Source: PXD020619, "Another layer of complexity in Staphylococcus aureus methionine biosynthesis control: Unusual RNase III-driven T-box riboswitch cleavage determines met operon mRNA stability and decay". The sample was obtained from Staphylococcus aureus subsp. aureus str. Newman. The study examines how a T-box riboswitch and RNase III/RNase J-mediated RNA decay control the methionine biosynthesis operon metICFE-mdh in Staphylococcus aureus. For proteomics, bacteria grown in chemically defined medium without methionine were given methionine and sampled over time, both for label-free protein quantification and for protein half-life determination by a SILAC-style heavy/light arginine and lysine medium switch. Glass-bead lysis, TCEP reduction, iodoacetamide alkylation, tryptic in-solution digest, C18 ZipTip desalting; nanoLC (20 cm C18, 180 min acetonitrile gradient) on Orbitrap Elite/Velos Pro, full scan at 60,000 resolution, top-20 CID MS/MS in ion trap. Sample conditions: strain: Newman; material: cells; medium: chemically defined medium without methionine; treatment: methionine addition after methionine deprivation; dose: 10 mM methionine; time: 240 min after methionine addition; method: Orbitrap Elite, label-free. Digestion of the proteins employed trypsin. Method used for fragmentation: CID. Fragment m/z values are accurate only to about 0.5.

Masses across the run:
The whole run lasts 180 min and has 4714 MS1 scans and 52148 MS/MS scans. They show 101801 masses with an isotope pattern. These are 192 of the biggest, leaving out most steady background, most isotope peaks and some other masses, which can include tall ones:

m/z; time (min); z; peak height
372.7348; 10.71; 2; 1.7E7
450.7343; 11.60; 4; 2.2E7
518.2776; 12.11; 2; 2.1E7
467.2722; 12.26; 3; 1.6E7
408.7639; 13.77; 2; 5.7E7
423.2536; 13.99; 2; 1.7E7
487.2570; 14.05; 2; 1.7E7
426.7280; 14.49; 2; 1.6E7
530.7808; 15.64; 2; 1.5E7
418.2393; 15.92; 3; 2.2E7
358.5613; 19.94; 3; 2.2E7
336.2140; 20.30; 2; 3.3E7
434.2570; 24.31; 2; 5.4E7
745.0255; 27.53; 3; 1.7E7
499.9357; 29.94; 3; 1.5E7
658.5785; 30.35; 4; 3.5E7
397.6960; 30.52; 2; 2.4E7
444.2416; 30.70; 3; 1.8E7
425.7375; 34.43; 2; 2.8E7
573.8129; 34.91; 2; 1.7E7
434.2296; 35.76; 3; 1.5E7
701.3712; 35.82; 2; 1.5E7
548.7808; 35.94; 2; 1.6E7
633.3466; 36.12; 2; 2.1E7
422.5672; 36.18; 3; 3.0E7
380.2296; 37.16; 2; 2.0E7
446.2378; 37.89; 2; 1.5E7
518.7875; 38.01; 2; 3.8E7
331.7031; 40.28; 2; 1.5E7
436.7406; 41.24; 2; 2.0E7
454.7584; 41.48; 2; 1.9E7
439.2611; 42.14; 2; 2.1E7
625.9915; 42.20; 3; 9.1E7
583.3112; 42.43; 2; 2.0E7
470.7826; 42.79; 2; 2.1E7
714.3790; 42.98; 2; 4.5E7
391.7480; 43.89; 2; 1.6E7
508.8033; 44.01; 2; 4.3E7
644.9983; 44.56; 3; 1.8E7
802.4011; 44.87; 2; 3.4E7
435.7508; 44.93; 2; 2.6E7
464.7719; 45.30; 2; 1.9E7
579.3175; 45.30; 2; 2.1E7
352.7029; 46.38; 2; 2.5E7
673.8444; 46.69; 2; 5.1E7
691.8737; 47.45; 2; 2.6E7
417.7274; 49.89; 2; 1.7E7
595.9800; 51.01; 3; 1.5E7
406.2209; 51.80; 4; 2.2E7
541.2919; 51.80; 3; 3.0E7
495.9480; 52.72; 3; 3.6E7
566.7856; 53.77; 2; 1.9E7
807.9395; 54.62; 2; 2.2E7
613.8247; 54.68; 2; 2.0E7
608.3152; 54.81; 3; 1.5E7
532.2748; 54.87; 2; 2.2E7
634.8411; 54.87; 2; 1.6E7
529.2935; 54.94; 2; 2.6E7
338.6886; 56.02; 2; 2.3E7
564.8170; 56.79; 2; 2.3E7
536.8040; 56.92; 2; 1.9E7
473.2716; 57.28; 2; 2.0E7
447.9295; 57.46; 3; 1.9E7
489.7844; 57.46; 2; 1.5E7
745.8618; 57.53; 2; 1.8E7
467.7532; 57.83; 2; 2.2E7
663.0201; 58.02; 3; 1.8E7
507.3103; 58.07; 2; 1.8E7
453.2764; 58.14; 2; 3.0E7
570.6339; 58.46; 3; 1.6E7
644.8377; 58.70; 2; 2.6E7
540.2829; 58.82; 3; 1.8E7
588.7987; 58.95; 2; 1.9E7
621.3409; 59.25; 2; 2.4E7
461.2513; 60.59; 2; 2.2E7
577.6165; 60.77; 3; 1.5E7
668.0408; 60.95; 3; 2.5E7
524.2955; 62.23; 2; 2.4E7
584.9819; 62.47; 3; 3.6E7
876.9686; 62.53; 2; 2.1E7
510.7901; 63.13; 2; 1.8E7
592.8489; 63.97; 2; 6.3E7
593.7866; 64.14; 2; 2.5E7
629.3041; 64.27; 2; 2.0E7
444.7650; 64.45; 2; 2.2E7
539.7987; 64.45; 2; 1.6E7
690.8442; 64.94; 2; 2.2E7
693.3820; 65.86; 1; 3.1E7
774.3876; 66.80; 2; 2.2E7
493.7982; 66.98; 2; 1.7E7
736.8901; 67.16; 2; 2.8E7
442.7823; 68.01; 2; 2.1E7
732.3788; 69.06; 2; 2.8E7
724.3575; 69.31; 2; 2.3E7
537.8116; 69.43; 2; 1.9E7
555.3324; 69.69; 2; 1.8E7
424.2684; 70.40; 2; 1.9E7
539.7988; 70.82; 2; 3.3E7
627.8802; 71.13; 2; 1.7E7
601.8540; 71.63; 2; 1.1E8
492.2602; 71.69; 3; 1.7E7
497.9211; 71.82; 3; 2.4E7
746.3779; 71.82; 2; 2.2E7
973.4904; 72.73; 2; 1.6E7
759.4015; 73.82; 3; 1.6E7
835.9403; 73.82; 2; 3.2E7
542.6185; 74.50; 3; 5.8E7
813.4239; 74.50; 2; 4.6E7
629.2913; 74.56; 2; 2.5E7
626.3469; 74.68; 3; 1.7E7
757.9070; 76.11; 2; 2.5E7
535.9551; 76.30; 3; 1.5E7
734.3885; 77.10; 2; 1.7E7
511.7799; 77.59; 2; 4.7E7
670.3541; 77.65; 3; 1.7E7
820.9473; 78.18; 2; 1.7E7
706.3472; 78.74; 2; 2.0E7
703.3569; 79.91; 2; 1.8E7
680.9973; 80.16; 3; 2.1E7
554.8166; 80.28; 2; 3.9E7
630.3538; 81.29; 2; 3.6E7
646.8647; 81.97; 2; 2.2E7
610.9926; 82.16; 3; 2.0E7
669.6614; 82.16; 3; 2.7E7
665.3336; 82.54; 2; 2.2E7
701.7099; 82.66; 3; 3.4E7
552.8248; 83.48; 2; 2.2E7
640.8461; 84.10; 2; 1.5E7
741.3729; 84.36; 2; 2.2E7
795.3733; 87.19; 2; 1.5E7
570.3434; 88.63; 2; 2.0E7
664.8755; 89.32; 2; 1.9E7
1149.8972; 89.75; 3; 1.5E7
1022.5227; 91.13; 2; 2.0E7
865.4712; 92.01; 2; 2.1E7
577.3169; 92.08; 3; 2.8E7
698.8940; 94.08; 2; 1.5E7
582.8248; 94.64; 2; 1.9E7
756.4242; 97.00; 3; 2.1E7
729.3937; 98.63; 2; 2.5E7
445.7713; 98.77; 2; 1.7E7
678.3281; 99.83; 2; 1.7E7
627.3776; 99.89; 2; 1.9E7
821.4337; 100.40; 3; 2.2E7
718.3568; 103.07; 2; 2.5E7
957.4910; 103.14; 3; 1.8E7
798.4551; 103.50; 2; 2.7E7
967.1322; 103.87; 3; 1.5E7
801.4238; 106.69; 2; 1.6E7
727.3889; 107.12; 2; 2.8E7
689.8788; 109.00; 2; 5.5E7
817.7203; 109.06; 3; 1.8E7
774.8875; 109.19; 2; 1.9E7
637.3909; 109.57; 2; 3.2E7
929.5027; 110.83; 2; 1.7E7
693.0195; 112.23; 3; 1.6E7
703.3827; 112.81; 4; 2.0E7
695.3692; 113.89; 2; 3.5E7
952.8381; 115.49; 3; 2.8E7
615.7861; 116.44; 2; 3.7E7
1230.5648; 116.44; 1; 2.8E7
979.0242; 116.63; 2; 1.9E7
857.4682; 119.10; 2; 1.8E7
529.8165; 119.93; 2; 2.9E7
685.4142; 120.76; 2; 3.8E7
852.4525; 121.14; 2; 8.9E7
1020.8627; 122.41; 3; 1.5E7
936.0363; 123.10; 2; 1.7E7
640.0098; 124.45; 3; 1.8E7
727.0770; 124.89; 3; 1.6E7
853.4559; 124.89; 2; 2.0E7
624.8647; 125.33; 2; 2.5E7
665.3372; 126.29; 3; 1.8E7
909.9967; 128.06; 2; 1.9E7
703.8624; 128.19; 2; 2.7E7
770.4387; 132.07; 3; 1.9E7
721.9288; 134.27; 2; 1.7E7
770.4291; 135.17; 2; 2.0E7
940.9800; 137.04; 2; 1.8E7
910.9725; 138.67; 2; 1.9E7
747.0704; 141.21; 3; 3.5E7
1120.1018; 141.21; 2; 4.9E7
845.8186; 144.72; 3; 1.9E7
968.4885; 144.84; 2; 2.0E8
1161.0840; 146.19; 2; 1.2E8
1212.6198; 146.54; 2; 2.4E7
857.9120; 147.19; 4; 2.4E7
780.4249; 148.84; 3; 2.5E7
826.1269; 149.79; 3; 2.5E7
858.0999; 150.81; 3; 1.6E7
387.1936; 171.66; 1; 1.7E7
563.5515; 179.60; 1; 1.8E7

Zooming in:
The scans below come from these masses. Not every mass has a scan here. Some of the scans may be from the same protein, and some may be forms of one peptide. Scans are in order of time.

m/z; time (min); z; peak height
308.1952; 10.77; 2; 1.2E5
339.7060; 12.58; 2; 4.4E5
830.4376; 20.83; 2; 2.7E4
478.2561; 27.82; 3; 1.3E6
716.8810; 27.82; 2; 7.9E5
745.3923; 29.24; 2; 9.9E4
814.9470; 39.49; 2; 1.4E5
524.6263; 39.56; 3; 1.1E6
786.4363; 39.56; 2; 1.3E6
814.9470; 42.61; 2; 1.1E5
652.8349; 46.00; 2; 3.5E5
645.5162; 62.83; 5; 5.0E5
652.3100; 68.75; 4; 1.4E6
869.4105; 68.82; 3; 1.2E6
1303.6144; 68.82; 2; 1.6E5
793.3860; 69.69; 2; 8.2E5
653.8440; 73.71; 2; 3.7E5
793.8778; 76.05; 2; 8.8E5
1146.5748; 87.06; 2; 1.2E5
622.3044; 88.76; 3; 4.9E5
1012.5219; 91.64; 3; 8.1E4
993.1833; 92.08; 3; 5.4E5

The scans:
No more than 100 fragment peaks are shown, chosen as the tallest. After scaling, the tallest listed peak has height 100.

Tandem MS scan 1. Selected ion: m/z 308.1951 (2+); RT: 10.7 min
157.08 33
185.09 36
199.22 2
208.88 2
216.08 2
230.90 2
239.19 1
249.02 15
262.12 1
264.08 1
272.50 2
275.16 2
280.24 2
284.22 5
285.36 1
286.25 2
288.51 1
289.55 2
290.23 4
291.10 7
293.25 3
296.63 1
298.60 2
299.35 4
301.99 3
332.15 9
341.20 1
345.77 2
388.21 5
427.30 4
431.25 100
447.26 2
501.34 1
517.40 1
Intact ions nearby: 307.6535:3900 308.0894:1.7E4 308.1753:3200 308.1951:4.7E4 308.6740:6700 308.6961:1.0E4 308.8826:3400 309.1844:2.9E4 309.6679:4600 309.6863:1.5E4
Ranking:
1. AIVGGAK	secure, 98%
Source protein: Bifunctional autolysin (atl, P0C5Z8)
Annotation: {"431.25": "y5", "185.09": "b2", "157.08": "a2", "332.15": "y4", "284.22": "b3", "299.35": "p-18(2+)"}

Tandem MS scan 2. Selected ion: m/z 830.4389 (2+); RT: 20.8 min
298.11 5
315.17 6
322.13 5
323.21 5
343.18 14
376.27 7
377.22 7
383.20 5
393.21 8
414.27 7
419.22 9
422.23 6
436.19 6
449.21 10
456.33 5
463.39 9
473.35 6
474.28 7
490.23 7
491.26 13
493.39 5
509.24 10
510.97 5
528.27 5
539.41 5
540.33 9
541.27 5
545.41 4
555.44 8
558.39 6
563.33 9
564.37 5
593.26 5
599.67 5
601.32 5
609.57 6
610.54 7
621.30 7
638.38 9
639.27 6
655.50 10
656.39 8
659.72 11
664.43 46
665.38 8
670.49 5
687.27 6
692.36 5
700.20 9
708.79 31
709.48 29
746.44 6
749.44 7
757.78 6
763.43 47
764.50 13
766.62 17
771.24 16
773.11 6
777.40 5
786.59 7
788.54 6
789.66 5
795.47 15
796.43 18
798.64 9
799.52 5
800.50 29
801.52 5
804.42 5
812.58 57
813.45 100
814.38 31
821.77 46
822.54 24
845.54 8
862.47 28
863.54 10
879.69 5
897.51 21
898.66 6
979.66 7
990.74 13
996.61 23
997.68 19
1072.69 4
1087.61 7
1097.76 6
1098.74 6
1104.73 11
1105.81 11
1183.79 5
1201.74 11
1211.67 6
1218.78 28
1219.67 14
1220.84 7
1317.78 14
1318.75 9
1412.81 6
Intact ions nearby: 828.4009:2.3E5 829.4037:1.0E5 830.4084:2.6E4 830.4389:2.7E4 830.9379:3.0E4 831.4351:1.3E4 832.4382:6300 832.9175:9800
Ranking:
1. GADVVNNKVVTNSNTK	secure, 99%
Source protein: Bifunctional autolysin (atl, P0C5Z8)
Annotation: {"763.43": "y7", "664.43": "y6", "821.77": "p-18(2+)", "708.79": "y13(2+)", "862.47": "y8", "1218.78": "y11", "996.61": "b10", "897.51": "b9", "997.68": "b10 iso1", "766.62": "y14(2+)", "1317.78": "y12", "1219.67": "y11 iso1", "343.18": "b4", "764.50": "y7 iso1", "990.74": "y9", "1201.74": "y11-17", "1104.73": "y10", "449.21": "y4", "863.54": "y8 iso1", "1318.75": "y12 iso1", "563.33": "y5", "665.38": "y6 iso1", "845.54": "y8-17", "979.66": "b10-17", "414.27": "a5", "1087.61": "y10-17", "1211.67": "b12", "1412.81": "b14", "746.44": "y7-17", "315.17": "a4", "898.66": "b9 iso1", "1097.76": "b11", "670.49": "b7", "539.41": "b6-17", "528.27": "a6", "545.41": "y5-18"}

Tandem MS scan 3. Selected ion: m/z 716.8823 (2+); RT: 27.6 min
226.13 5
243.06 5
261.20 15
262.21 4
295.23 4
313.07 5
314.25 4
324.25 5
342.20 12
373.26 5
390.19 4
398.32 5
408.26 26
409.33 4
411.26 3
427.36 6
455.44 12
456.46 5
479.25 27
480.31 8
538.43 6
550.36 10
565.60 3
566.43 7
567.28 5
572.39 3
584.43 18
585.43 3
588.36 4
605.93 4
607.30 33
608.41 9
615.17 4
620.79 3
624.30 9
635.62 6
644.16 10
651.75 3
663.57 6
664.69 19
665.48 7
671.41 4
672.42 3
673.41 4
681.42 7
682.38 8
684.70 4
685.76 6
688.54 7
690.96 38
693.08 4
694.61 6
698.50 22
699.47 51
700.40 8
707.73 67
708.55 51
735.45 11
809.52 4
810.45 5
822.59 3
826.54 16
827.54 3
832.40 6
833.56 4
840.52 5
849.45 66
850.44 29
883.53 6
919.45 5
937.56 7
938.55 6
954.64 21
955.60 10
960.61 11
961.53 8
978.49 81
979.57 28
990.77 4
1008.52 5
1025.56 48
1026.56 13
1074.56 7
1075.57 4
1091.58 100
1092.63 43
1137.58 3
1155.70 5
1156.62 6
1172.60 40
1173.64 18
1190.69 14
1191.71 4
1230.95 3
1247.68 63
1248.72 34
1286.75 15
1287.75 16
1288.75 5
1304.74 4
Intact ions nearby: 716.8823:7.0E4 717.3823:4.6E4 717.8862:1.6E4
Ranking:
1. GKGVLENQGAAFNK	secure, 99%
Source protein: Bifunctional autolysin (atl, P0C5Z8)
Annotation: {"1091.58": "y10", "978.49": "y9", "707.73": "p-18(2+)", "849.45": "y8", "1247.68": "y12", "1025.56": "b11", "1092.63": "y10 iso1", "1172.60": "b12", "1248.72": "y12 iso1", "607.30": "y6", "850.44": "y8 iso1", "979.57": "y9 iso1", "479.25": "y4", "408.26": "y3", "698.50": "b7", "954.64": "b10", "584.43": "b6", "826.54": "b8", "261.20": "y2", "1286.75": "b13", "1190.69": "y11", "1026.56": "b11 iso1", "342.20": "b4", "455.44": "b5", "735.45": "y7", "550.36": "y5", "955.60": "b10 iso1", "624.30": "y12(2+)", "608.41": "y6 iso1", "480.31": "y4 iso1", "681.42": "b7-17", "1074.56": "y10-17", "937.56": "b10-17", "566.43": "b6-18", "883.53": "b9", "832.40": "y8-17", "427.36": "a5", "1155.70": "b12-17", "324.25": "b4-18", "1008.52": "b11-17", "226.13": "b3-17", "456.46": "b5 iso1", "809.52": "b8-17", "833.56": "y8-17 iso1", "1191.71": "y11 iso1", "409.33": "y3 iso1", "1075.57": "y10-17 iso1", "827.54": "b8 iso1", "585.43": "b6 iso1"}

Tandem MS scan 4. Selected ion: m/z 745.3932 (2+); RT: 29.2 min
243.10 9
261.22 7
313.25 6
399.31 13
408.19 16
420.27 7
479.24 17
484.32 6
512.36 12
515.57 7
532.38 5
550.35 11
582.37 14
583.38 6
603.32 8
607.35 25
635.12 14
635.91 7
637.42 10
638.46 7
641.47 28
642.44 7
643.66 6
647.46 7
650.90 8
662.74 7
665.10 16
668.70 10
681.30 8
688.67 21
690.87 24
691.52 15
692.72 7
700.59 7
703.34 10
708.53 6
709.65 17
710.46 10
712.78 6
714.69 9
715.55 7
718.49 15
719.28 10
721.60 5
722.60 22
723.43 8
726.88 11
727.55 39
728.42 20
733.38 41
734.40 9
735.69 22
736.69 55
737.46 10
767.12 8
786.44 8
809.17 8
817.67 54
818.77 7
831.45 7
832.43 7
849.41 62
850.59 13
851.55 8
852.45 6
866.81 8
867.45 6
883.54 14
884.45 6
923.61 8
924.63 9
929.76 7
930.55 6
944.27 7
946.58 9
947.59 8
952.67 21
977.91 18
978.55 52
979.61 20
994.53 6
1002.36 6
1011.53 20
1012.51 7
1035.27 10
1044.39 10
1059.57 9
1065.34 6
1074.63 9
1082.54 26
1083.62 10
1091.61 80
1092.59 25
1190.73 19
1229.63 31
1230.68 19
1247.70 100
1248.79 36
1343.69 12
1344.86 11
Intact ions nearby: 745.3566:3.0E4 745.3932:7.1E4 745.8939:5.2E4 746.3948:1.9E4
Relative to scan 3, the neutral mass is about 57.02 Da heavier. Recurring here: that scan's y4, y5, y6, y8, y9, y10, y11 and y12. Moved by the same mass: scan 3's b4 to 399.31, b5 to 512.36, b6 to 641.47, b8 to 883.54, b10 to 1011.53.
Ranking:
1. [+57.0215]-GKGVLENQGAAFNK	favoured, 80%
2. GK[+57.0215]GVLENQGAAFNK	outside chance, 5%
Positional isomers that this scan does not fully resolve.
Source protein: Bifunctional autolysin (atl, P0C5Z8)
Annotation, taking the likeliest candidate: {"1247.70": "y12", "1091.61": "y10", "849.41": "y8", "736.69": "p-18(2+)", "978.55": "y9", "1248.79": "y12 iso1", "1229.63": "b12", "641.47": "b6", "1082.54": "b11", "607.35": "y6", "1092.59": "y10 iso1", "688.67": "y13(2+)", "979.61": "y9 iso1", "1011.53": "b10", "1190.73": "y11", "479.24": "y4", "408.19": "y3", "883.54": "b8", "399.31": "b4", "850.59": "y8 iso1", "512.36": "b5", "1343.69": "b13", "1344.86": "b13 iso1", "550.35": "y5", "1083.62": "b11 iso1", "243.10": "b2", "832.43": "y8-17", "831.45": "y8-18", "261.22": "y2", "642.44": "b6 iso1", "1012.51": "b10 iso1", "994.53": "b10-17", "484.32": "a5", "884.45": "b8 iso1", "532.38": "y5-18"}

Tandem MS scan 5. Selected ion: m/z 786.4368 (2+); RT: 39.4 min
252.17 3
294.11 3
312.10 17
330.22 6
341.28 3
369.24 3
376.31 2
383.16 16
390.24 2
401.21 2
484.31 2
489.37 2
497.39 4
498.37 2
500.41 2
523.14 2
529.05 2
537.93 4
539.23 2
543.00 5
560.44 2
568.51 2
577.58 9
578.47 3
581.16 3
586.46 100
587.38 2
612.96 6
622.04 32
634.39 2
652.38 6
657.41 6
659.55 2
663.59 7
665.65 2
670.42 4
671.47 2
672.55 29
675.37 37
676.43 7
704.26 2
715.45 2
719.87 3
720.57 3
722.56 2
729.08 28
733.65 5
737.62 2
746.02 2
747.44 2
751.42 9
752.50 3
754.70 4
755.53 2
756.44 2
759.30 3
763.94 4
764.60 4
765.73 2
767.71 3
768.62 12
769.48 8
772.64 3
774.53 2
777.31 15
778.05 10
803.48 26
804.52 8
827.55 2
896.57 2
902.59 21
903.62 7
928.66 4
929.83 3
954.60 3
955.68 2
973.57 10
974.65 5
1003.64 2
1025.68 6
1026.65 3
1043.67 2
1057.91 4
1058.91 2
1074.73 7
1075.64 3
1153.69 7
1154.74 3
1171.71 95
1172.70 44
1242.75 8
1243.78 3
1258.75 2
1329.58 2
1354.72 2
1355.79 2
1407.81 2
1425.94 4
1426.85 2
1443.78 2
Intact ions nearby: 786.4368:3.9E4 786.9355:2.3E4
Ranking:
1. DLTAPTAVKPTTSAAK	secure, 99%
Source protein: Bifunctional autolysin (atl, P0C5Z8)
Annotation: {"586.46": "y12(2+)", "1171.71": "y12", "1172.70": "y12 iso1", "675.37": "y7", "622.04": "y13(2+)", "672.55": "y14(2+)", "729.08": "y15(2+)", "803.48": "y8", "902.59": "y9", "312.10": "b3-18", "383.16": "b4-18", "777.31": "p-18(2+)", "973.57": "y10", "751.42": "b8-18", "577.58": "y12-18(2+)", "769.48": "b8", "1242.75": "y13", "804.52": "y8 iso1", "903.62": "y9 iso1", "676.43": "y7 iso1", "1153.69": "y12-18", "1074.73": "y11", "657.41": "y7-18", "652.38": "b7-18", "330.22": "b3", "974.65": "y10 iso1", "1425.94": "b15", "670.42": "b7", "537.93": "y11(2+)", "1075.64": "y11 iso1", "752.50": "b8-18 iso1", "1243.78": "y13 iso1", "376.31": "y4", "401.21": "b4", "1407.81": "b15-18", "560.44": "y6-18", "1426.85": "b15 iso1", "671.47": "b7 iso1", "1354.72": "b14"}

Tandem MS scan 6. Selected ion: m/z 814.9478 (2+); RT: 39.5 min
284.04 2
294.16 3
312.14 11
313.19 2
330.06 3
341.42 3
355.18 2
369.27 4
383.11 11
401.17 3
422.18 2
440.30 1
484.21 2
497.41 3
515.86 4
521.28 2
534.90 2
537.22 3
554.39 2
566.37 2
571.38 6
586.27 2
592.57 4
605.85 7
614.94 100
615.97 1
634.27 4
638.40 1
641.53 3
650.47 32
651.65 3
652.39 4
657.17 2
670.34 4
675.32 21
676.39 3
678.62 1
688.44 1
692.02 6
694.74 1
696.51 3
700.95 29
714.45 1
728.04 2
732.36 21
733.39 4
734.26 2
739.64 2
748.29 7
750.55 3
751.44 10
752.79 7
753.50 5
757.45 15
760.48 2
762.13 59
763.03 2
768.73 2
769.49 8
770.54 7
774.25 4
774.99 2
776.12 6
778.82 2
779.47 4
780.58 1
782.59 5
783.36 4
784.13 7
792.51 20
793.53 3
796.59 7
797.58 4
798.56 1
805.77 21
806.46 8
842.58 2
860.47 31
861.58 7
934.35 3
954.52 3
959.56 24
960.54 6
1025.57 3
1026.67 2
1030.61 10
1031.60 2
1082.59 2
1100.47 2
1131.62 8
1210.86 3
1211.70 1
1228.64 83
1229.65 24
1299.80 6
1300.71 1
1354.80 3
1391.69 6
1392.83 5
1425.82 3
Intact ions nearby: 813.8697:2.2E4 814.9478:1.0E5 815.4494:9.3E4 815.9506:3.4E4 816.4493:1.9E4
Ranking: unassigned

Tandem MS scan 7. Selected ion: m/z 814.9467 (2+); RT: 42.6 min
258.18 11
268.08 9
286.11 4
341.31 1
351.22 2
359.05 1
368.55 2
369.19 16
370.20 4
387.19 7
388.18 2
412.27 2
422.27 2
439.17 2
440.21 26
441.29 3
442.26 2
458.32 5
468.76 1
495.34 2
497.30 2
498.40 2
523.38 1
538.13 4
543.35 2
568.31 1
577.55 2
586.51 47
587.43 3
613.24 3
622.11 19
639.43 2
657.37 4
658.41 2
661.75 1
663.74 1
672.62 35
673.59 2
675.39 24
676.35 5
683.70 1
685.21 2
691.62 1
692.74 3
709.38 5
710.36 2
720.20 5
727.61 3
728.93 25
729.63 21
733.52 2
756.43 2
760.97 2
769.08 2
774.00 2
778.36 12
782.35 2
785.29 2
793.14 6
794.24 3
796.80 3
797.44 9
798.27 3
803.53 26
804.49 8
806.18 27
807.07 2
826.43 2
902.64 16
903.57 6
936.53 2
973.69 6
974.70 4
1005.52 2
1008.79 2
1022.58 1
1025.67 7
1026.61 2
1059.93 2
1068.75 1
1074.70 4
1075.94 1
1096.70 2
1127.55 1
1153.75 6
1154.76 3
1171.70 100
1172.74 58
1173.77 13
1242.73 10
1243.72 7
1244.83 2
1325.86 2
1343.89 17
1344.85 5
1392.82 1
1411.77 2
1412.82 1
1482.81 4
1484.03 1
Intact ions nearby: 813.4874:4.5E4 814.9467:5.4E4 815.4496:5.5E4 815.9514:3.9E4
Compared with scan 5, this peptide measures about 57.02 Da heavier. The peaks in common include scan 5's y10, y11, y12, y12(2+), y13, y13(2+), y14(2+) and y15(2+). Shifted by that mass: that scan's b3 to 387.19, b4 to 458.32, b8 to 826.43, b14 to 1411.77, b15 to 1482.81.
Ranking:
1. [+57.0215]-DLTAPTAVKPTTSAAK	favoured, 80%
2. D[+57.0215]LTAPTAVKPTTSAAK	outside chance, 10%
Positional isomers that this scan does not fully resolve.
Source protein: Bifunctional autolysin (atl, P0C5Z8)
Annotation, taking the likeliest candidate: {"1171.70": "y12", "1172.74": "y12 iso1", "586.51": "y12(2+)", "672.62": "y14(2+)", "806.18": "p-18(2+)", "440.21": "b4-18", "803.53": "y8", "728.93": "y15(2+)", "675.39": "y7", "622.11": "y13(2+)", "1343.89": "y14", "369.19": "b3-18", "902.64": "y9", "258.18": "a2", "1242.73": "y13", "268.08": "b2-18", "804.49": "y8 iso1", "1243.72": "y13 iso1", "387.19": "b3", "903.57": "y9 iso1", "973.69": "y10", "1153.75": "y12-18", "676.35": "y7 iso1", "709.38": "b7-18", "458.32": "b4", "1344.85": "y14 iso1", "974.70": "y10 iso1", "286.11": "b2", "657.37": "y7-18", "1074.70": "y11", "1482.81": "b15", "441.29": "b4-18 iso1", "826.43": "b8", "1411.77": "b14", "710.36": "b7-18 iso1", "388.18": "b3 iso1", "1412.82": "b14 iso1"}

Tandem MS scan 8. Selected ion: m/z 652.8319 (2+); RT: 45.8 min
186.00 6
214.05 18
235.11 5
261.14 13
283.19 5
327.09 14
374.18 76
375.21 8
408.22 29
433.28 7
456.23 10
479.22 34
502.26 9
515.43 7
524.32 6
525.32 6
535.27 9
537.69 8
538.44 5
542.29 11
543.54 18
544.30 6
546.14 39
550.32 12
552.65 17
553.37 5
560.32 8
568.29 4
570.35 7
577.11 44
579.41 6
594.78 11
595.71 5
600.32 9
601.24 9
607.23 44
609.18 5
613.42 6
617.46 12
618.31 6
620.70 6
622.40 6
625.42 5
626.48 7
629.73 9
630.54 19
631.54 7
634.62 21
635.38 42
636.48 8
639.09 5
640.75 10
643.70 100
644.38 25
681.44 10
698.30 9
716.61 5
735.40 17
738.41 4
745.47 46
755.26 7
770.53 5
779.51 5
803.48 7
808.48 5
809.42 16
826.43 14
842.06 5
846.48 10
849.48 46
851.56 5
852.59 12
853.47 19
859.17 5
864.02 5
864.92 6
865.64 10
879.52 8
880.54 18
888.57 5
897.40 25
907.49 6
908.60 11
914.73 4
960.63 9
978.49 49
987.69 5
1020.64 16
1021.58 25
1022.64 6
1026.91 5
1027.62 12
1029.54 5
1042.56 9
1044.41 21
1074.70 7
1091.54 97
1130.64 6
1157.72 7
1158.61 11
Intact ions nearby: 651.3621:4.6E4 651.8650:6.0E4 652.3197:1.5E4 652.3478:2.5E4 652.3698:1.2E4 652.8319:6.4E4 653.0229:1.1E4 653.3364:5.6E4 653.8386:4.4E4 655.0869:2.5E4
Against scan 3, this peptide measures about 128.10 Da lighter. Recurring here: scan 3's y3, y4, y5, y6, y7, y8, y9 and y10. Moved by the same mass: scan 3's b4 to 214.05 (b2 here), b5 to 327.09 (b3 here), b6 to 456.23 (b4 here), b7 to 570.35 (b5 here), b8 to 698.30 (b6 here).
Ranking:
1. [+57.0215]-GVLENQGAAFNK	uncertain, 60%
Source protein: Bifunctional autolysin (atl, P0C5Z8), if the peptide is right
Annotation: {"643.70": "p-18(2+)", "1091.54": "y10", "978.49": "y9", "849.48": "y8", "607.23": "y6", "546.14": "y10(2+)", "479.22": "y4", "408.22": "y3", "897.40": "b9", "1044.41": "b10", "214.05": "b2", "735.40": "y7", "809.42": "b8-17", "826.43": "b8", "327.09": "b3", "261.14": "y2", "550.32": "y5", "1158.61": "b11", "542.29": "a5", "456.23": "b4", "698.30": "b6", "755.26": "b7", "570.35": "b5", "186.00": "a2", "553.37": "b5-17", "738.41": "b7-17"}

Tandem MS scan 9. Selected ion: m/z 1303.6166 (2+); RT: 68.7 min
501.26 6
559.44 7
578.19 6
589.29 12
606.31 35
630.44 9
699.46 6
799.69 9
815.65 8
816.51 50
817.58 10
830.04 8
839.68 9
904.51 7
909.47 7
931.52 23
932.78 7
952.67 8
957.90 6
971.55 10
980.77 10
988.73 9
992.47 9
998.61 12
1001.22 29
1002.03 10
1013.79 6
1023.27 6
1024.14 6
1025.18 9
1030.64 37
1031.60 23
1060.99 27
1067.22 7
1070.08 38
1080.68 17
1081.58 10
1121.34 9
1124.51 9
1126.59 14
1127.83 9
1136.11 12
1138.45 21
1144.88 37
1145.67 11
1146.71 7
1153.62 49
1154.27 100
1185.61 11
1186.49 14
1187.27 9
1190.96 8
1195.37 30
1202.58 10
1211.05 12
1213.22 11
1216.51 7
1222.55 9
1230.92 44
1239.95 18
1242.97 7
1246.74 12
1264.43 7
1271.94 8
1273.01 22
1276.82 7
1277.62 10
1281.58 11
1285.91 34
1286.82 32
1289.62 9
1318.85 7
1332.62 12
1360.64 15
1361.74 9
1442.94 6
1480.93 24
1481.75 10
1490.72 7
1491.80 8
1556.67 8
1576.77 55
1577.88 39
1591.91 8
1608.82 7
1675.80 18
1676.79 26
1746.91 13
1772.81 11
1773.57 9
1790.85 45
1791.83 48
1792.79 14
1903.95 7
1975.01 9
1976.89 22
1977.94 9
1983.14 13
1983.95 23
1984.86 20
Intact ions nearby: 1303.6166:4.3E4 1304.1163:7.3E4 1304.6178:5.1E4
Ranking:
1. WNPAHPGTHQYATDVDWANINAK	secure, 99%
Source protein: Bifunctional autolysin (atl, P0C5Z8)
Annotation: {"1576.77": "b14", "816.51": "y7", "1153.62": "y21(2+)", "1791.83": "b16 iso1", "1790.85": "b16", "1230.92": "b22(2+)", "1577.88": "b14 iso1", "1030.64": "y9", "606.31": "b5", "1001.22": "y18(2+)", "931.52": "y8", "1983.95": "y18-17", "1031.60": "y9 iso1", "1976.89": "b17", "1984.86": "y18-17 iso1", "1675.80": "b15", "1360.64": "b12", "1126.59": "b10", "998.61": "b9", "589.29": "b5-17", "1246.74": "y11", "1772.81": "b16-18", "817.58": "y7 iso1", "1361.74": "b12 iso1", "1289.62": "b11", "1977.94": "b17 iso1", "630.44": "y6", "952.67": "y17(2+)", "559.44": "y5", "1608.82": "y14", "1903.95": "y17"}

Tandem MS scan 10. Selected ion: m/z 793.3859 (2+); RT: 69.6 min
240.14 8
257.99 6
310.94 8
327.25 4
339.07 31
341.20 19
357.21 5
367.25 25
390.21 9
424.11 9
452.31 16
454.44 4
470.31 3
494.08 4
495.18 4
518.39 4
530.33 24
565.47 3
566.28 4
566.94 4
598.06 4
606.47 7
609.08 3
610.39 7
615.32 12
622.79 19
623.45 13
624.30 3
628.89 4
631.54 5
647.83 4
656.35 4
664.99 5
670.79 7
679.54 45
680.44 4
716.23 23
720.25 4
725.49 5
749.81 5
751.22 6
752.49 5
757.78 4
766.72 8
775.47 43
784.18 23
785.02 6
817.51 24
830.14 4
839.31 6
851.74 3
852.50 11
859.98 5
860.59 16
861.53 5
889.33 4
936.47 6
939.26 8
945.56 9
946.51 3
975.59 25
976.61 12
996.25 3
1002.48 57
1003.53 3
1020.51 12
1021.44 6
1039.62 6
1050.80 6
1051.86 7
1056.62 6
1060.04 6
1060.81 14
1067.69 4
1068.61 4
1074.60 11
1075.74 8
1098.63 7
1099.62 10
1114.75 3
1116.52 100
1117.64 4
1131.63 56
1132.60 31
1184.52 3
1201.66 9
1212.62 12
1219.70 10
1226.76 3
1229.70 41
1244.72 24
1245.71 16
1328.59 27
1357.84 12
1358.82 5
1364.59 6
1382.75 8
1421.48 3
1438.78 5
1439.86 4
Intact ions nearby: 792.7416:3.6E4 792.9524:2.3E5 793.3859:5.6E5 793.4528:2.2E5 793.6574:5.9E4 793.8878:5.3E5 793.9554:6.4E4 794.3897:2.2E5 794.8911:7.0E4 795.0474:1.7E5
Ranking:
1. EQVINGQTWYYGK	secure, 99%
Source protein: Bifunctional autolysin (atl, P0C5Z8)
Annotation: {"1116.52": "y9", "1002.48": "y8", "1229.70": "y10", "339.07": "b3-18", "1328.59": "y11", "367.25": "y3", "530.33": "y4", "817.51": "y6", "716.23": "y5", "784.18": "p-18(2+)", "452.31": "b4-18", "623.45": "b6-18", "1212.62": "y10-17", "615.32": "y10(2+)", "852.50": "b8-18", "1219.70": "b10", "1201.66": "b10-18", "945.56": "y7", "1382.75": "b11", "240.14": "b2-18", "1098.63": "y9-18", "1364.59": "b11-18", "1056.62": "b9", "1039.62": "b9-17", "357.21": "b3", "1438.78": "y12-18", "752.49": "b7-17", "1117.64": "y9 iso1", "566.28": "b5-18", "1003.53": "y8 iso1", "946.51": "y7 iso1", "470.31": "b4"}

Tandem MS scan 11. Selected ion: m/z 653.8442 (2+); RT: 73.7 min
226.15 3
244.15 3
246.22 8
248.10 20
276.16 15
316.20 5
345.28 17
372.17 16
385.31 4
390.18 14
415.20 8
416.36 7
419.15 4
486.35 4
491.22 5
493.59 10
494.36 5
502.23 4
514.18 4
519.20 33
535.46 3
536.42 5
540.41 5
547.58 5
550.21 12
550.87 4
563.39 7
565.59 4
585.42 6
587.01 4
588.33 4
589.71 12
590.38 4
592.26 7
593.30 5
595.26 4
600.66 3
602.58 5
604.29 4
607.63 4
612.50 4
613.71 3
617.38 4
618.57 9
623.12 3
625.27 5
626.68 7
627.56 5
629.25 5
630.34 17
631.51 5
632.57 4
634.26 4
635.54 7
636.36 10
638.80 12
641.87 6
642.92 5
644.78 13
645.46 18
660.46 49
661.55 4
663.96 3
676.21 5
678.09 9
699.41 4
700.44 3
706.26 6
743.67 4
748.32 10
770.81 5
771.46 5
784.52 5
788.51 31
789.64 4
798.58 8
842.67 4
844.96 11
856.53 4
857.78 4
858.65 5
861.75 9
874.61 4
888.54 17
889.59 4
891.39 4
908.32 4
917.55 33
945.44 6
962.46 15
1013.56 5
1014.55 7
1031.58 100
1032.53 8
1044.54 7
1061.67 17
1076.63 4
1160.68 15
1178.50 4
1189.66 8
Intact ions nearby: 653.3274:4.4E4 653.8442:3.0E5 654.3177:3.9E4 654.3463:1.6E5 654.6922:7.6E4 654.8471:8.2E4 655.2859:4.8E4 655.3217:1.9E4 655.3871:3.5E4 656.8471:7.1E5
Ranking:
1. [+57.0215]-AFNEQPFAVVK	favoured, 80%
Source protein: Bifunctional autolysin (atl, P0C5Z8), if the peptide is right
Annotation: {"1031.58": "y9", "660.46": "y6", "519.20": "b4", "917.55": "y8", "788.51": "y7", "248.10": "a2", "630.34": "b5-17", "345.28": "y3", "1061.67": "b9", "372.17": "b3-18", "1160.68": "b10 or y10-18", "962.46": "b8", "276.16": "b2", "390.18": "b3", "644.78": "p-18(2+)", "589.71": "y10(2+)", "1032.53": "y9 iso1", "246.22": "y2", "416.36": "y4", "1014.55": "y9-17", "1044.54": "b9-17", "563.39": "y5", "945.44": "b8-17", "491.22": "a4", "629.25": "b5-18", "631.51": "b5-17 iso1", "771.46": "y7-17", "1013.56": "y9-18", "661.55": "y6 iso1", "502.23": "b4-17", "789.64": "y7 iso1", "891.39": "b7"}

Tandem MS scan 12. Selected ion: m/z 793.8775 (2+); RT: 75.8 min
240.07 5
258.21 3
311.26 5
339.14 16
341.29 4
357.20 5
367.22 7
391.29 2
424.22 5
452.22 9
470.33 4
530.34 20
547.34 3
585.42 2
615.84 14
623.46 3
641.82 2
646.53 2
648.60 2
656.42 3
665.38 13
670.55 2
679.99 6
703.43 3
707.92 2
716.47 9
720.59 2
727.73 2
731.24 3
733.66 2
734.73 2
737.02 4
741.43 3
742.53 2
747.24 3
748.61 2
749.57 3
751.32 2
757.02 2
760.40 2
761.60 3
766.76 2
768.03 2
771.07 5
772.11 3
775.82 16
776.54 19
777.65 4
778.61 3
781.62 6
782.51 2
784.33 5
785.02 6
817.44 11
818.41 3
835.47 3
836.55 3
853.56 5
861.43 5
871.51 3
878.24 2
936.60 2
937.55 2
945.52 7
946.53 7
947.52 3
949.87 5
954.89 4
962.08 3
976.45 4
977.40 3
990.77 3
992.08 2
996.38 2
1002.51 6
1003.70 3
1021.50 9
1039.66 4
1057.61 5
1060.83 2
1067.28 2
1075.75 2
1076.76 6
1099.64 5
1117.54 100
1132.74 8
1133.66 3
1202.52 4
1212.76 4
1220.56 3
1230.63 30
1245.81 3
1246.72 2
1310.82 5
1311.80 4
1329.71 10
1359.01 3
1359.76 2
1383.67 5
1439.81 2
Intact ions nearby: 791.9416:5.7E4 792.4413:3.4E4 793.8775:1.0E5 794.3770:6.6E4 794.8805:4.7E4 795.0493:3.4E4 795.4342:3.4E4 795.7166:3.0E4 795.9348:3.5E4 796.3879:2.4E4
Against scan 10, this peptide measures about 0.98 Da heavier. The peaks in common include scan 10's b3, b4, y3, y4, y5, y6, y7 and y8.
Ranking:
1. EQVIN[+0.9840]GQTWYYGK	secure, 98%
Source protein: Bifunctional autolysin (atl, P0C5Z8)
Annotation: {"1117.54": "y9", "1230.63": "y10", "530.34": "y4", "339.14": "b3-18", "615.84": "y10(2+)", "665.38": "y11(2+)", "817.44": "y6", "1329.71": "y11", "716.47": "y5", "452.22": "b4-18", "945.52": "y7", "367.22": "y3", "1002.51": "y8", "1057.61": "b9", "357.20": "b3", "1383.67": "b11", "240.07": "b2-18", "470.33": "b4", "1202.52": "b10-18", "871.51": "b8", "1220.56": "b10", "1003.70": "y8 iso1", "818.41": "y6 iso1", "258.21": "b2", "1439.81": "y12-18", "585.42": "b5"}

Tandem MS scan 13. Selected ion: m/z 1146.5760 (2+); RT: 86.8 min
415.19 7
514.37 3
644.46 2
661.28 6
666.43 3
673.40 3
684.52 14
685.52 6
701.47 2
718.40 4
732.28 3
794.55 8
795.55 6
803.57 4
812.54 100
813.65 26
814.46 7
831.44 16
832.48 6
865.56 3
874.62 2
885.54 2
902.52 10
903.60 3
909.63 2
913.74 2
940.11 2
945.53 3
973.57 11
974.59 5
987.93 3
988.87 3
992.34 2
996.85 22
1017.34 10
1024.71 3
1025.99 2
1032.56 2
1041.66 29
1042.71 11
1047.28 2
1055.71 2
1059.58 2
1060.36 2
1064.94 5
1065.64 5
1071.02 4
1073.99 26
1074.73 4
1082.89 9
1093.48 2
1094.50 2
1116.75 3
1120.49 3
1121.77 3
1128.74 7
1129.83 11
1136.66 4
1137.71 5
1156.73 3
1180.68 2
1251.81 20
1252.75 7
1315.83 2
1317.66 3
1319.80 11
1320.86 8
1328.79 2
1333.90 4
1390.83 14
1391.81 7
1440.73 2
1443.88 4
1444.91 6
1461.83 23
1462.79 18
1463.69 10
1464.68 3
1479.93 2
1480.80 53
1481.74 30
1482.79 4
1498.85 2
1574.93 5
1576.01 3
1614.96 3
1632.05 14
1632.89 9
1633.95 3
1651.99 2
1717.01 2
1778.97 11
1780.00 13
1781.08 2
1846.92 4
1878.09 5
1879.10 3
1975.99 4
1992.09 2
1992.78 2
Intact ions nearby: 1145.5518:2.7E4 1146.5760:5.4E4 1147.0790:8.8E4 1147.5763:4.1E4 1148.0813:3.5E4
Ranking:
1. YHNVFGIAAYDNDPLREGIK	secure, 99%
Source protein: Bifunctional autolysin (atl, P0C5Z8)
Annotation: {"812.54": "y7", "1480.80": "b13", "1481.74": "b13 iso1", "1041.66": "y9", "813.65": "y7 iso1", "1461.83": "y13", "996.85": "y18(2+)", "1251.81": "b11", "1462.79": "y13 iso1", "831.44": "b7", "1390.83": "y12", "1632.05": "y15", "1780.00": "y16 iso1", "1778.97": "y16", "973.57": "b9", "1319.80": "y11", "1042.71": "y9 iso1", "1017.34": "b18(2+)", "902.52": "b8", "1632.89": "y15 iso1", "1320.86": "y11 iso1", "794.55": "y7-18", "1391.81": "y12 iso1", "1252.75": "b11 iso1", "415.19": "b3", "832.48": "b7 iso1", "661.28": "b5", "1137.71": "p-18(2+)", "974.59": "b9 iso1", "1574.93": "y14", "1878.09": "y17", "718.40": "b6", "1443.88": "y13-18", "1975.99": "b17", "803.57": "a7", "1846.92": "b16", "1136.66": "b10", "1576.01": "y14 iso1", "1879.10": "y17 iso1", "1156.73": "y10", "903.60": "b8 iso1", "514.37": "b4", "1614.96": "y15-17", "1024.71": "y9-17", "945.53": "a9", "885.54": "b8-17", "909.63": "y8-18", "874.62": "a8", "1992.09": "y18", "644.46": "b5-17", "701.47": "b6-17"}

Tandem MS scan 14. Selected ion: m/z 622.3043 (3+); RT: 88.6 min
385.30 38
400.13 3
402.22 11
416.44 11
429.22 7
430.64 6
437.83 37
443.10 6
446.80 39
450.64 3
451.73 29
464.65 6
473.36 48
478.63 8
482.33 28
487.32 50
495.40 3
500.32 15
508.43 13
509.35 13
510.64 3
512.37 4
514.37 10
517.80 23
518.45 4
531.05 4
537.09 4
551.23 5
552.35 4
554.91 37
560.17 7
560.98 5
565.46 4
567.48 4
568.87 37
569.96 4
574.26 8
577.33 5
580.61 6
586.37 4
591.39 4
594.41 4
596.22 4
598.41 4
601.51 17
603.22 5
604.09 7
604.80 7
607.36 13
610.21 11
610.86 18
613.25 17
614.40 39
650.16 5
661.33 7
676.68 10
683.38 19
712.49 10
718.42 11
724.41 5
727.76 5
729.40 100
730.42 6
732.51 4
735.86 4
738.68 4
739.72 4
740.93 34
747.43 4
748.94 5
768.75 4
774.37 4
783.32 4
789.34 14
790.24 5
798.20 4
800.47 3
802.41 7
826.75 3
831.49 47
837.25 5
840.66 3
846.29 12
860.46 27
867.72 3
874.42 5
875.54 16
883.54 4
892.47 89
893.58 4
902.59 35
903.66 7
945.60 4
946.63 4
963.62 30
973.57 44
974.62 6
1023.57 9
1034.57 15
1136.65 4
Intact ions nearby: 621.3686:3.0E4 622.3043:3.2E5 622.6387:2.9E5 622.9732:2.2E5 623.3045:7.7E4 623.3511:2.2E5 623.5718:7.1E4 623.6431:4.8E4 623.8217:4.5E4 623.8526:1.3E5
Against scan 13, this peptide measures about 427.25 Da lighter. Shared peaks include that scan's b4, b5, b6, b7, b8, b9 and b10. Shifted by that mass: that scan's y7 to 385.30 (y3 here), y9 to 614.40 (y5 here), y10 to 729.40 (y6 here), y11 to 892.47 (y7 here), y12 to 963.62 (y8 here).
Ranking:
1. YHNVFGIAAYDNDPLR	secure, 99%
Source protein: Bifunctional autolysin (atl, P0C5Z8)
Annotation: {"729.40": "y6", "892.47": "y7", "487.32": "b9(2+)", "831.49": "b7", "973.57": "b9", "614.40": "y5", "446.80": "y7(2+)", "385.30": "y3", "568.87": "b10(2+)", "902.59": "b8", "740.93": "b13(2+)", "963.62": "y8", "451.73": "b8(2+)", "482.33": "y8(2+) or y4-18", "517.80": "y9(2+)", "683.38": "b12(2+)", "875.54": "y7-17", "1034.57": "y9", "500.32": "y4", "789.34": "b14(2+)", "846.29": "b15(2+)", "718.42": "b6", "416.44": "b7(2+)", "712.49": "y6-17", "514.37": "b4", "676.68": "y12(2+)", "661.33": "b5", "903.66": "b8 iso1", "974.62": "b9 iso1", "730.42": "y6 iso1", "893.58": "y7 iso1", "1136.65": "b10"}

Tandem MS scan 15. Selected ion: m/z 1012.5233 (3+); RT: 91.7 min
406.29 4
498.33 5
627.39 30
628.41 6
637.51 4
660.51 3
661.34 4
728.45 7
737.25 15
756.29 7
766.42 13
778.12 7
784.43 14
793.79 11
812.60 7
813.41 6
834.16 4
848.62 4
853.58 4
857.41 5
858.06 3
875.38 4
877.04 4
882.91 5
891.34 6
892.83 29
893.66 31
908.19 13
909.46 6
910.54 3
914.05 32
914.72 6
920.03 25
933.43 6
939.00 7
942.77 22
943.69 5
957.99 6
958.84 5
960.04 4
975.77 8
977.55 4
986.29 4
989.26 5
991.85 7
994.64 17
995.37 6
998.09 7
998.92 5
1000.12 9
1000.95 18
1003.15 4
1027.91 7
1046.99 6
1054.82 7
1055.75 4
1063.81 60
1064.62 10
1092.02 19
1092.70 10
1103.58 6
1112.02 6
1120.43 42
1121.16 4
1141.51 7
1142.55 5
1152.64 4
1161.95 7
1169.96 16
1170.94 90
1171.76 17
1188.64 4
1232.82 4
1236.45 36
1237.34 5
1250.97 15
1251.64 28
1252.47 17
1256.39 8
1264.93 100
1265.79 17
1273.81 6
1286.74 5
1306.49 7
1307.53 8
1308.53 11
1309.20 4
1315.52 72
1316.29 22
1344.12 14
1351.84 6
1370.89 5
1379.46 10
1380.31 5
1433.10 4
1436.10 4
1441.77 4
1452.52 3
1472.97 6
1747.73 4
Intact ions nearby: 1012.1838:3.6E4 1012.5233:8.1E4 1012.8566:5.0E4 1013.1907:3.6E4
Ranking:
1. YNQTGMTLNQVAQIQAGLQYK[+58.0055]PQVQR	outside chance, 35%
2. YNQTGMTLNQVAQLQAGLQYK[+58.0055]PQVQR	outside chance, 35%
These differ only by I and L, which have the same mass.
Source protein: Bifunctional autolysin (atl, P0C5Z8), if the peptide is right
Annotation, taking the likeliest candidate: {"1264.93": "y22(2+)", "1170.94": "y20(2+)", "1315.52": "y23(2+)", "1063.81": "y18(2+)", "1120.43": "y19(2+)", "1236.45": "y21(2+)", "893.66": "y15(2+)", "627.39": "y5", "737.25": "y12(2+)", "793.79": "y13(2+)", "1256.39": "y22-18(2+)", "909.46": "b8", "628.41": "y5 iso1", "406.29": "b3", "910.54": "b8 iso1", "858.06": "y14(2+)"}

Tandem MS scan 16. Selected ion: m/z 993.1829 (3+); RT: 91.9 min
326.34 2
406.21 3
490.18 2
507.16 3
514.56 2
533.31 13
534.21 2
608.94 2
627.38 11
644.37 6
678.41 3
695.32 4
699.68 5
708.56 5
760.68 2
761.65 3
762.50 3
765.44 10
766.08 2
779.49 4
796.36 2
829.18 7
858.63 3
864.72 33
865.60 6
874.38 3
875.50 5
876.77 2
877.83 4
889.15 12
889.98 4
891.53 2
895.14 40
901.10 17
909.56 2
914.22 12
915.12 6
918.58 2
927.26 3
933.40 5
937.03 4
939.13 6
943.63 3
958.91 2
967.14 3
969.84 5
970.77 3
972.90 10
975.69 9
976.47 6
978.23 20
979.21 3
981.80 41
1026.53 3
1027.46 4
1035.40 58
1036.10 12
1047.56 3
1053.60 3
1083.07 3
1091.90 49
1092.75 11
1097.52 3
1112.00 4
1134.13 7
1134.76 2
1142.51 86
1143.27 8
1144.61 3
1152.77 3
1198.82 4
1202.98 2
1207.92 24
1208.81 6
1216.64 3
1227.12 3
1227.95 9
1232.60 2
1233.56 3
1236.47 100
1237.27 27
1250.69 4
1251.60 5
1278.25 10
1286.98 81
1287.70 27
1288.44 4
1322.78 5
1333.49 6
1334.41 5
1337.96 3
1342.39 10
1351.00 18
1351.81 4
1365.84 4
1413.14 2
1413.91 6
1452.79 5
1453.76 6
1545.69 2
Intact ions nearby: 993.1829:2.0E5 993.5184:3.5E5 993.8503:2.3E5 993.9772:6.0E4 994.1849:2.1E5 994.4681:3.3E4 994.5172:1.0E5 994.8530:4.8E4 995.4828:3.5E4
Ranking:
1. YNQTGMTLNQVAQIQAGLQYKPQVQR	uncertain, 50%
2. YNQTGMTLNQVAQLQAGLQYKPQVQR	uncertain, 50%
These differ only by I and L, which have the same mass.
Source protein: Bifunctional autolysin (atl, P0C5Z8)
Annotation, taking the likeliest candidate: {"1236.47": "y22(2+)", "1142.51": "y20(2+)", "1286.98": "y23(2+)", "1035.40": "y18(2+)", "1091.90": "y19(2+)", "864.72": "y15(2+)", "1287.70": "y11", "1207.92": "y21(2+)", "978.23": "y17(2+)", "1351.00": "y24(2+)", "901.10": "b17-18(2+) or y24(3+)", "914.22": "y16(2+)", "627.38": "y5", "829.18": "y14(2+)", "695.32": "b6", "1250.69": "b11", "507.16": "b4", "1233.56": "b11-17", "1216.64": "y10", "406.21": "b3", "1232.60": "b11-18", "796.36": "b7", "490.18": "b4-17", "909.56": "b8", "918.58": "y7"}

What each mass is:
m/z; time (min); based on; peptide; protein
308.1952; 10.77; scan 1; AIVGGAK; atl
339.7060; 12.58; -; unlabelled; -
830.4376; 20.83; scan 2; GADVVNNKVVTNSNTK; atl
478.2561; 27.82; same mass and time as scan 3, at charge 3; GKGVLENQGAAFNK; atl
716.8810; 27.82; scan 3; GKGVLENQGAAFNK; atl
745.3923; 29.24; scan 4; [+57.0215]-GKGVLENQGAAFNK (site uncertain); atl
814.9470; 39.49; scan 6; unlabelled; -
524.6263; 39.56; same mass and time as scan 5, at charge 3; DLTAPTAVKPTTSAAK; atl
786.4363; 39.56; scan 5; DLTAPTAVKPTTSAAK; atl
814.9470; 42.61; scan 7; [+57.0215]-DLTAPTAVKPTTSAAK (site uncertain); atl
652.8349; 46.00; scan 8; [+57.0215]-GVLENQGAAFNK (uncertain); atl, if the peptide is right
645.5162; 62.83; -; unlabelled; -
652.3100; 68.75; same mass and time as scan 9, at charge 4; WNPAHPGTHQYATDVDWANINAK; atl
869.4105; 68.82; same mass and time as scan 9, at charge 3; WNPAHPGTHQYATDVDWANINAK; atl
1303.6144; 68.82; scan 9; WNPAHPGTHQYATDVDWANINAK; atl
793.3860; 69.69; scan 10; EQVINGQTWYYGK; atl
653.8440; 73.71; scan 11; [+57.0215]-AFNEQPFAVVK (uncertain); atl, if the peptide is right
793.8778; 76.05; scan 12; EQVIN[+0.9840]GQTWYYGK; atl
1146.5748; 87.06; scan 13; YHNVFGIAAYDNDPLREGIK; atl
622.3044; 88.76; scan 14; YHNVFGIAAYDNDPLR; atl
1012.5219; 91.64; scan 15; YNQTGMTLNQVAQIQAGLQYK[+58.0055]PQVQR (only a guess); atl, if the peptide is right
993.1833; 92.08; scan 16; YNQTGMTLNQVAQIQAGLQYKPQVQR (I or L uncertain); atl

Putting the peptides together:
- Scans 1, 2, 3, 4, 5, 7, 9, 10, 12, 13, 14 and 16: 9 peptides of Bifunctional autolysin (atl, P0C5Z8). These scans cover residues 929-944, 985-997, 1018-1043, 1095-1108, 1138-1173, 1186-1192 and 1211-1233 of its 1255 residues. Scans 8, 11 and 15 may belong here too.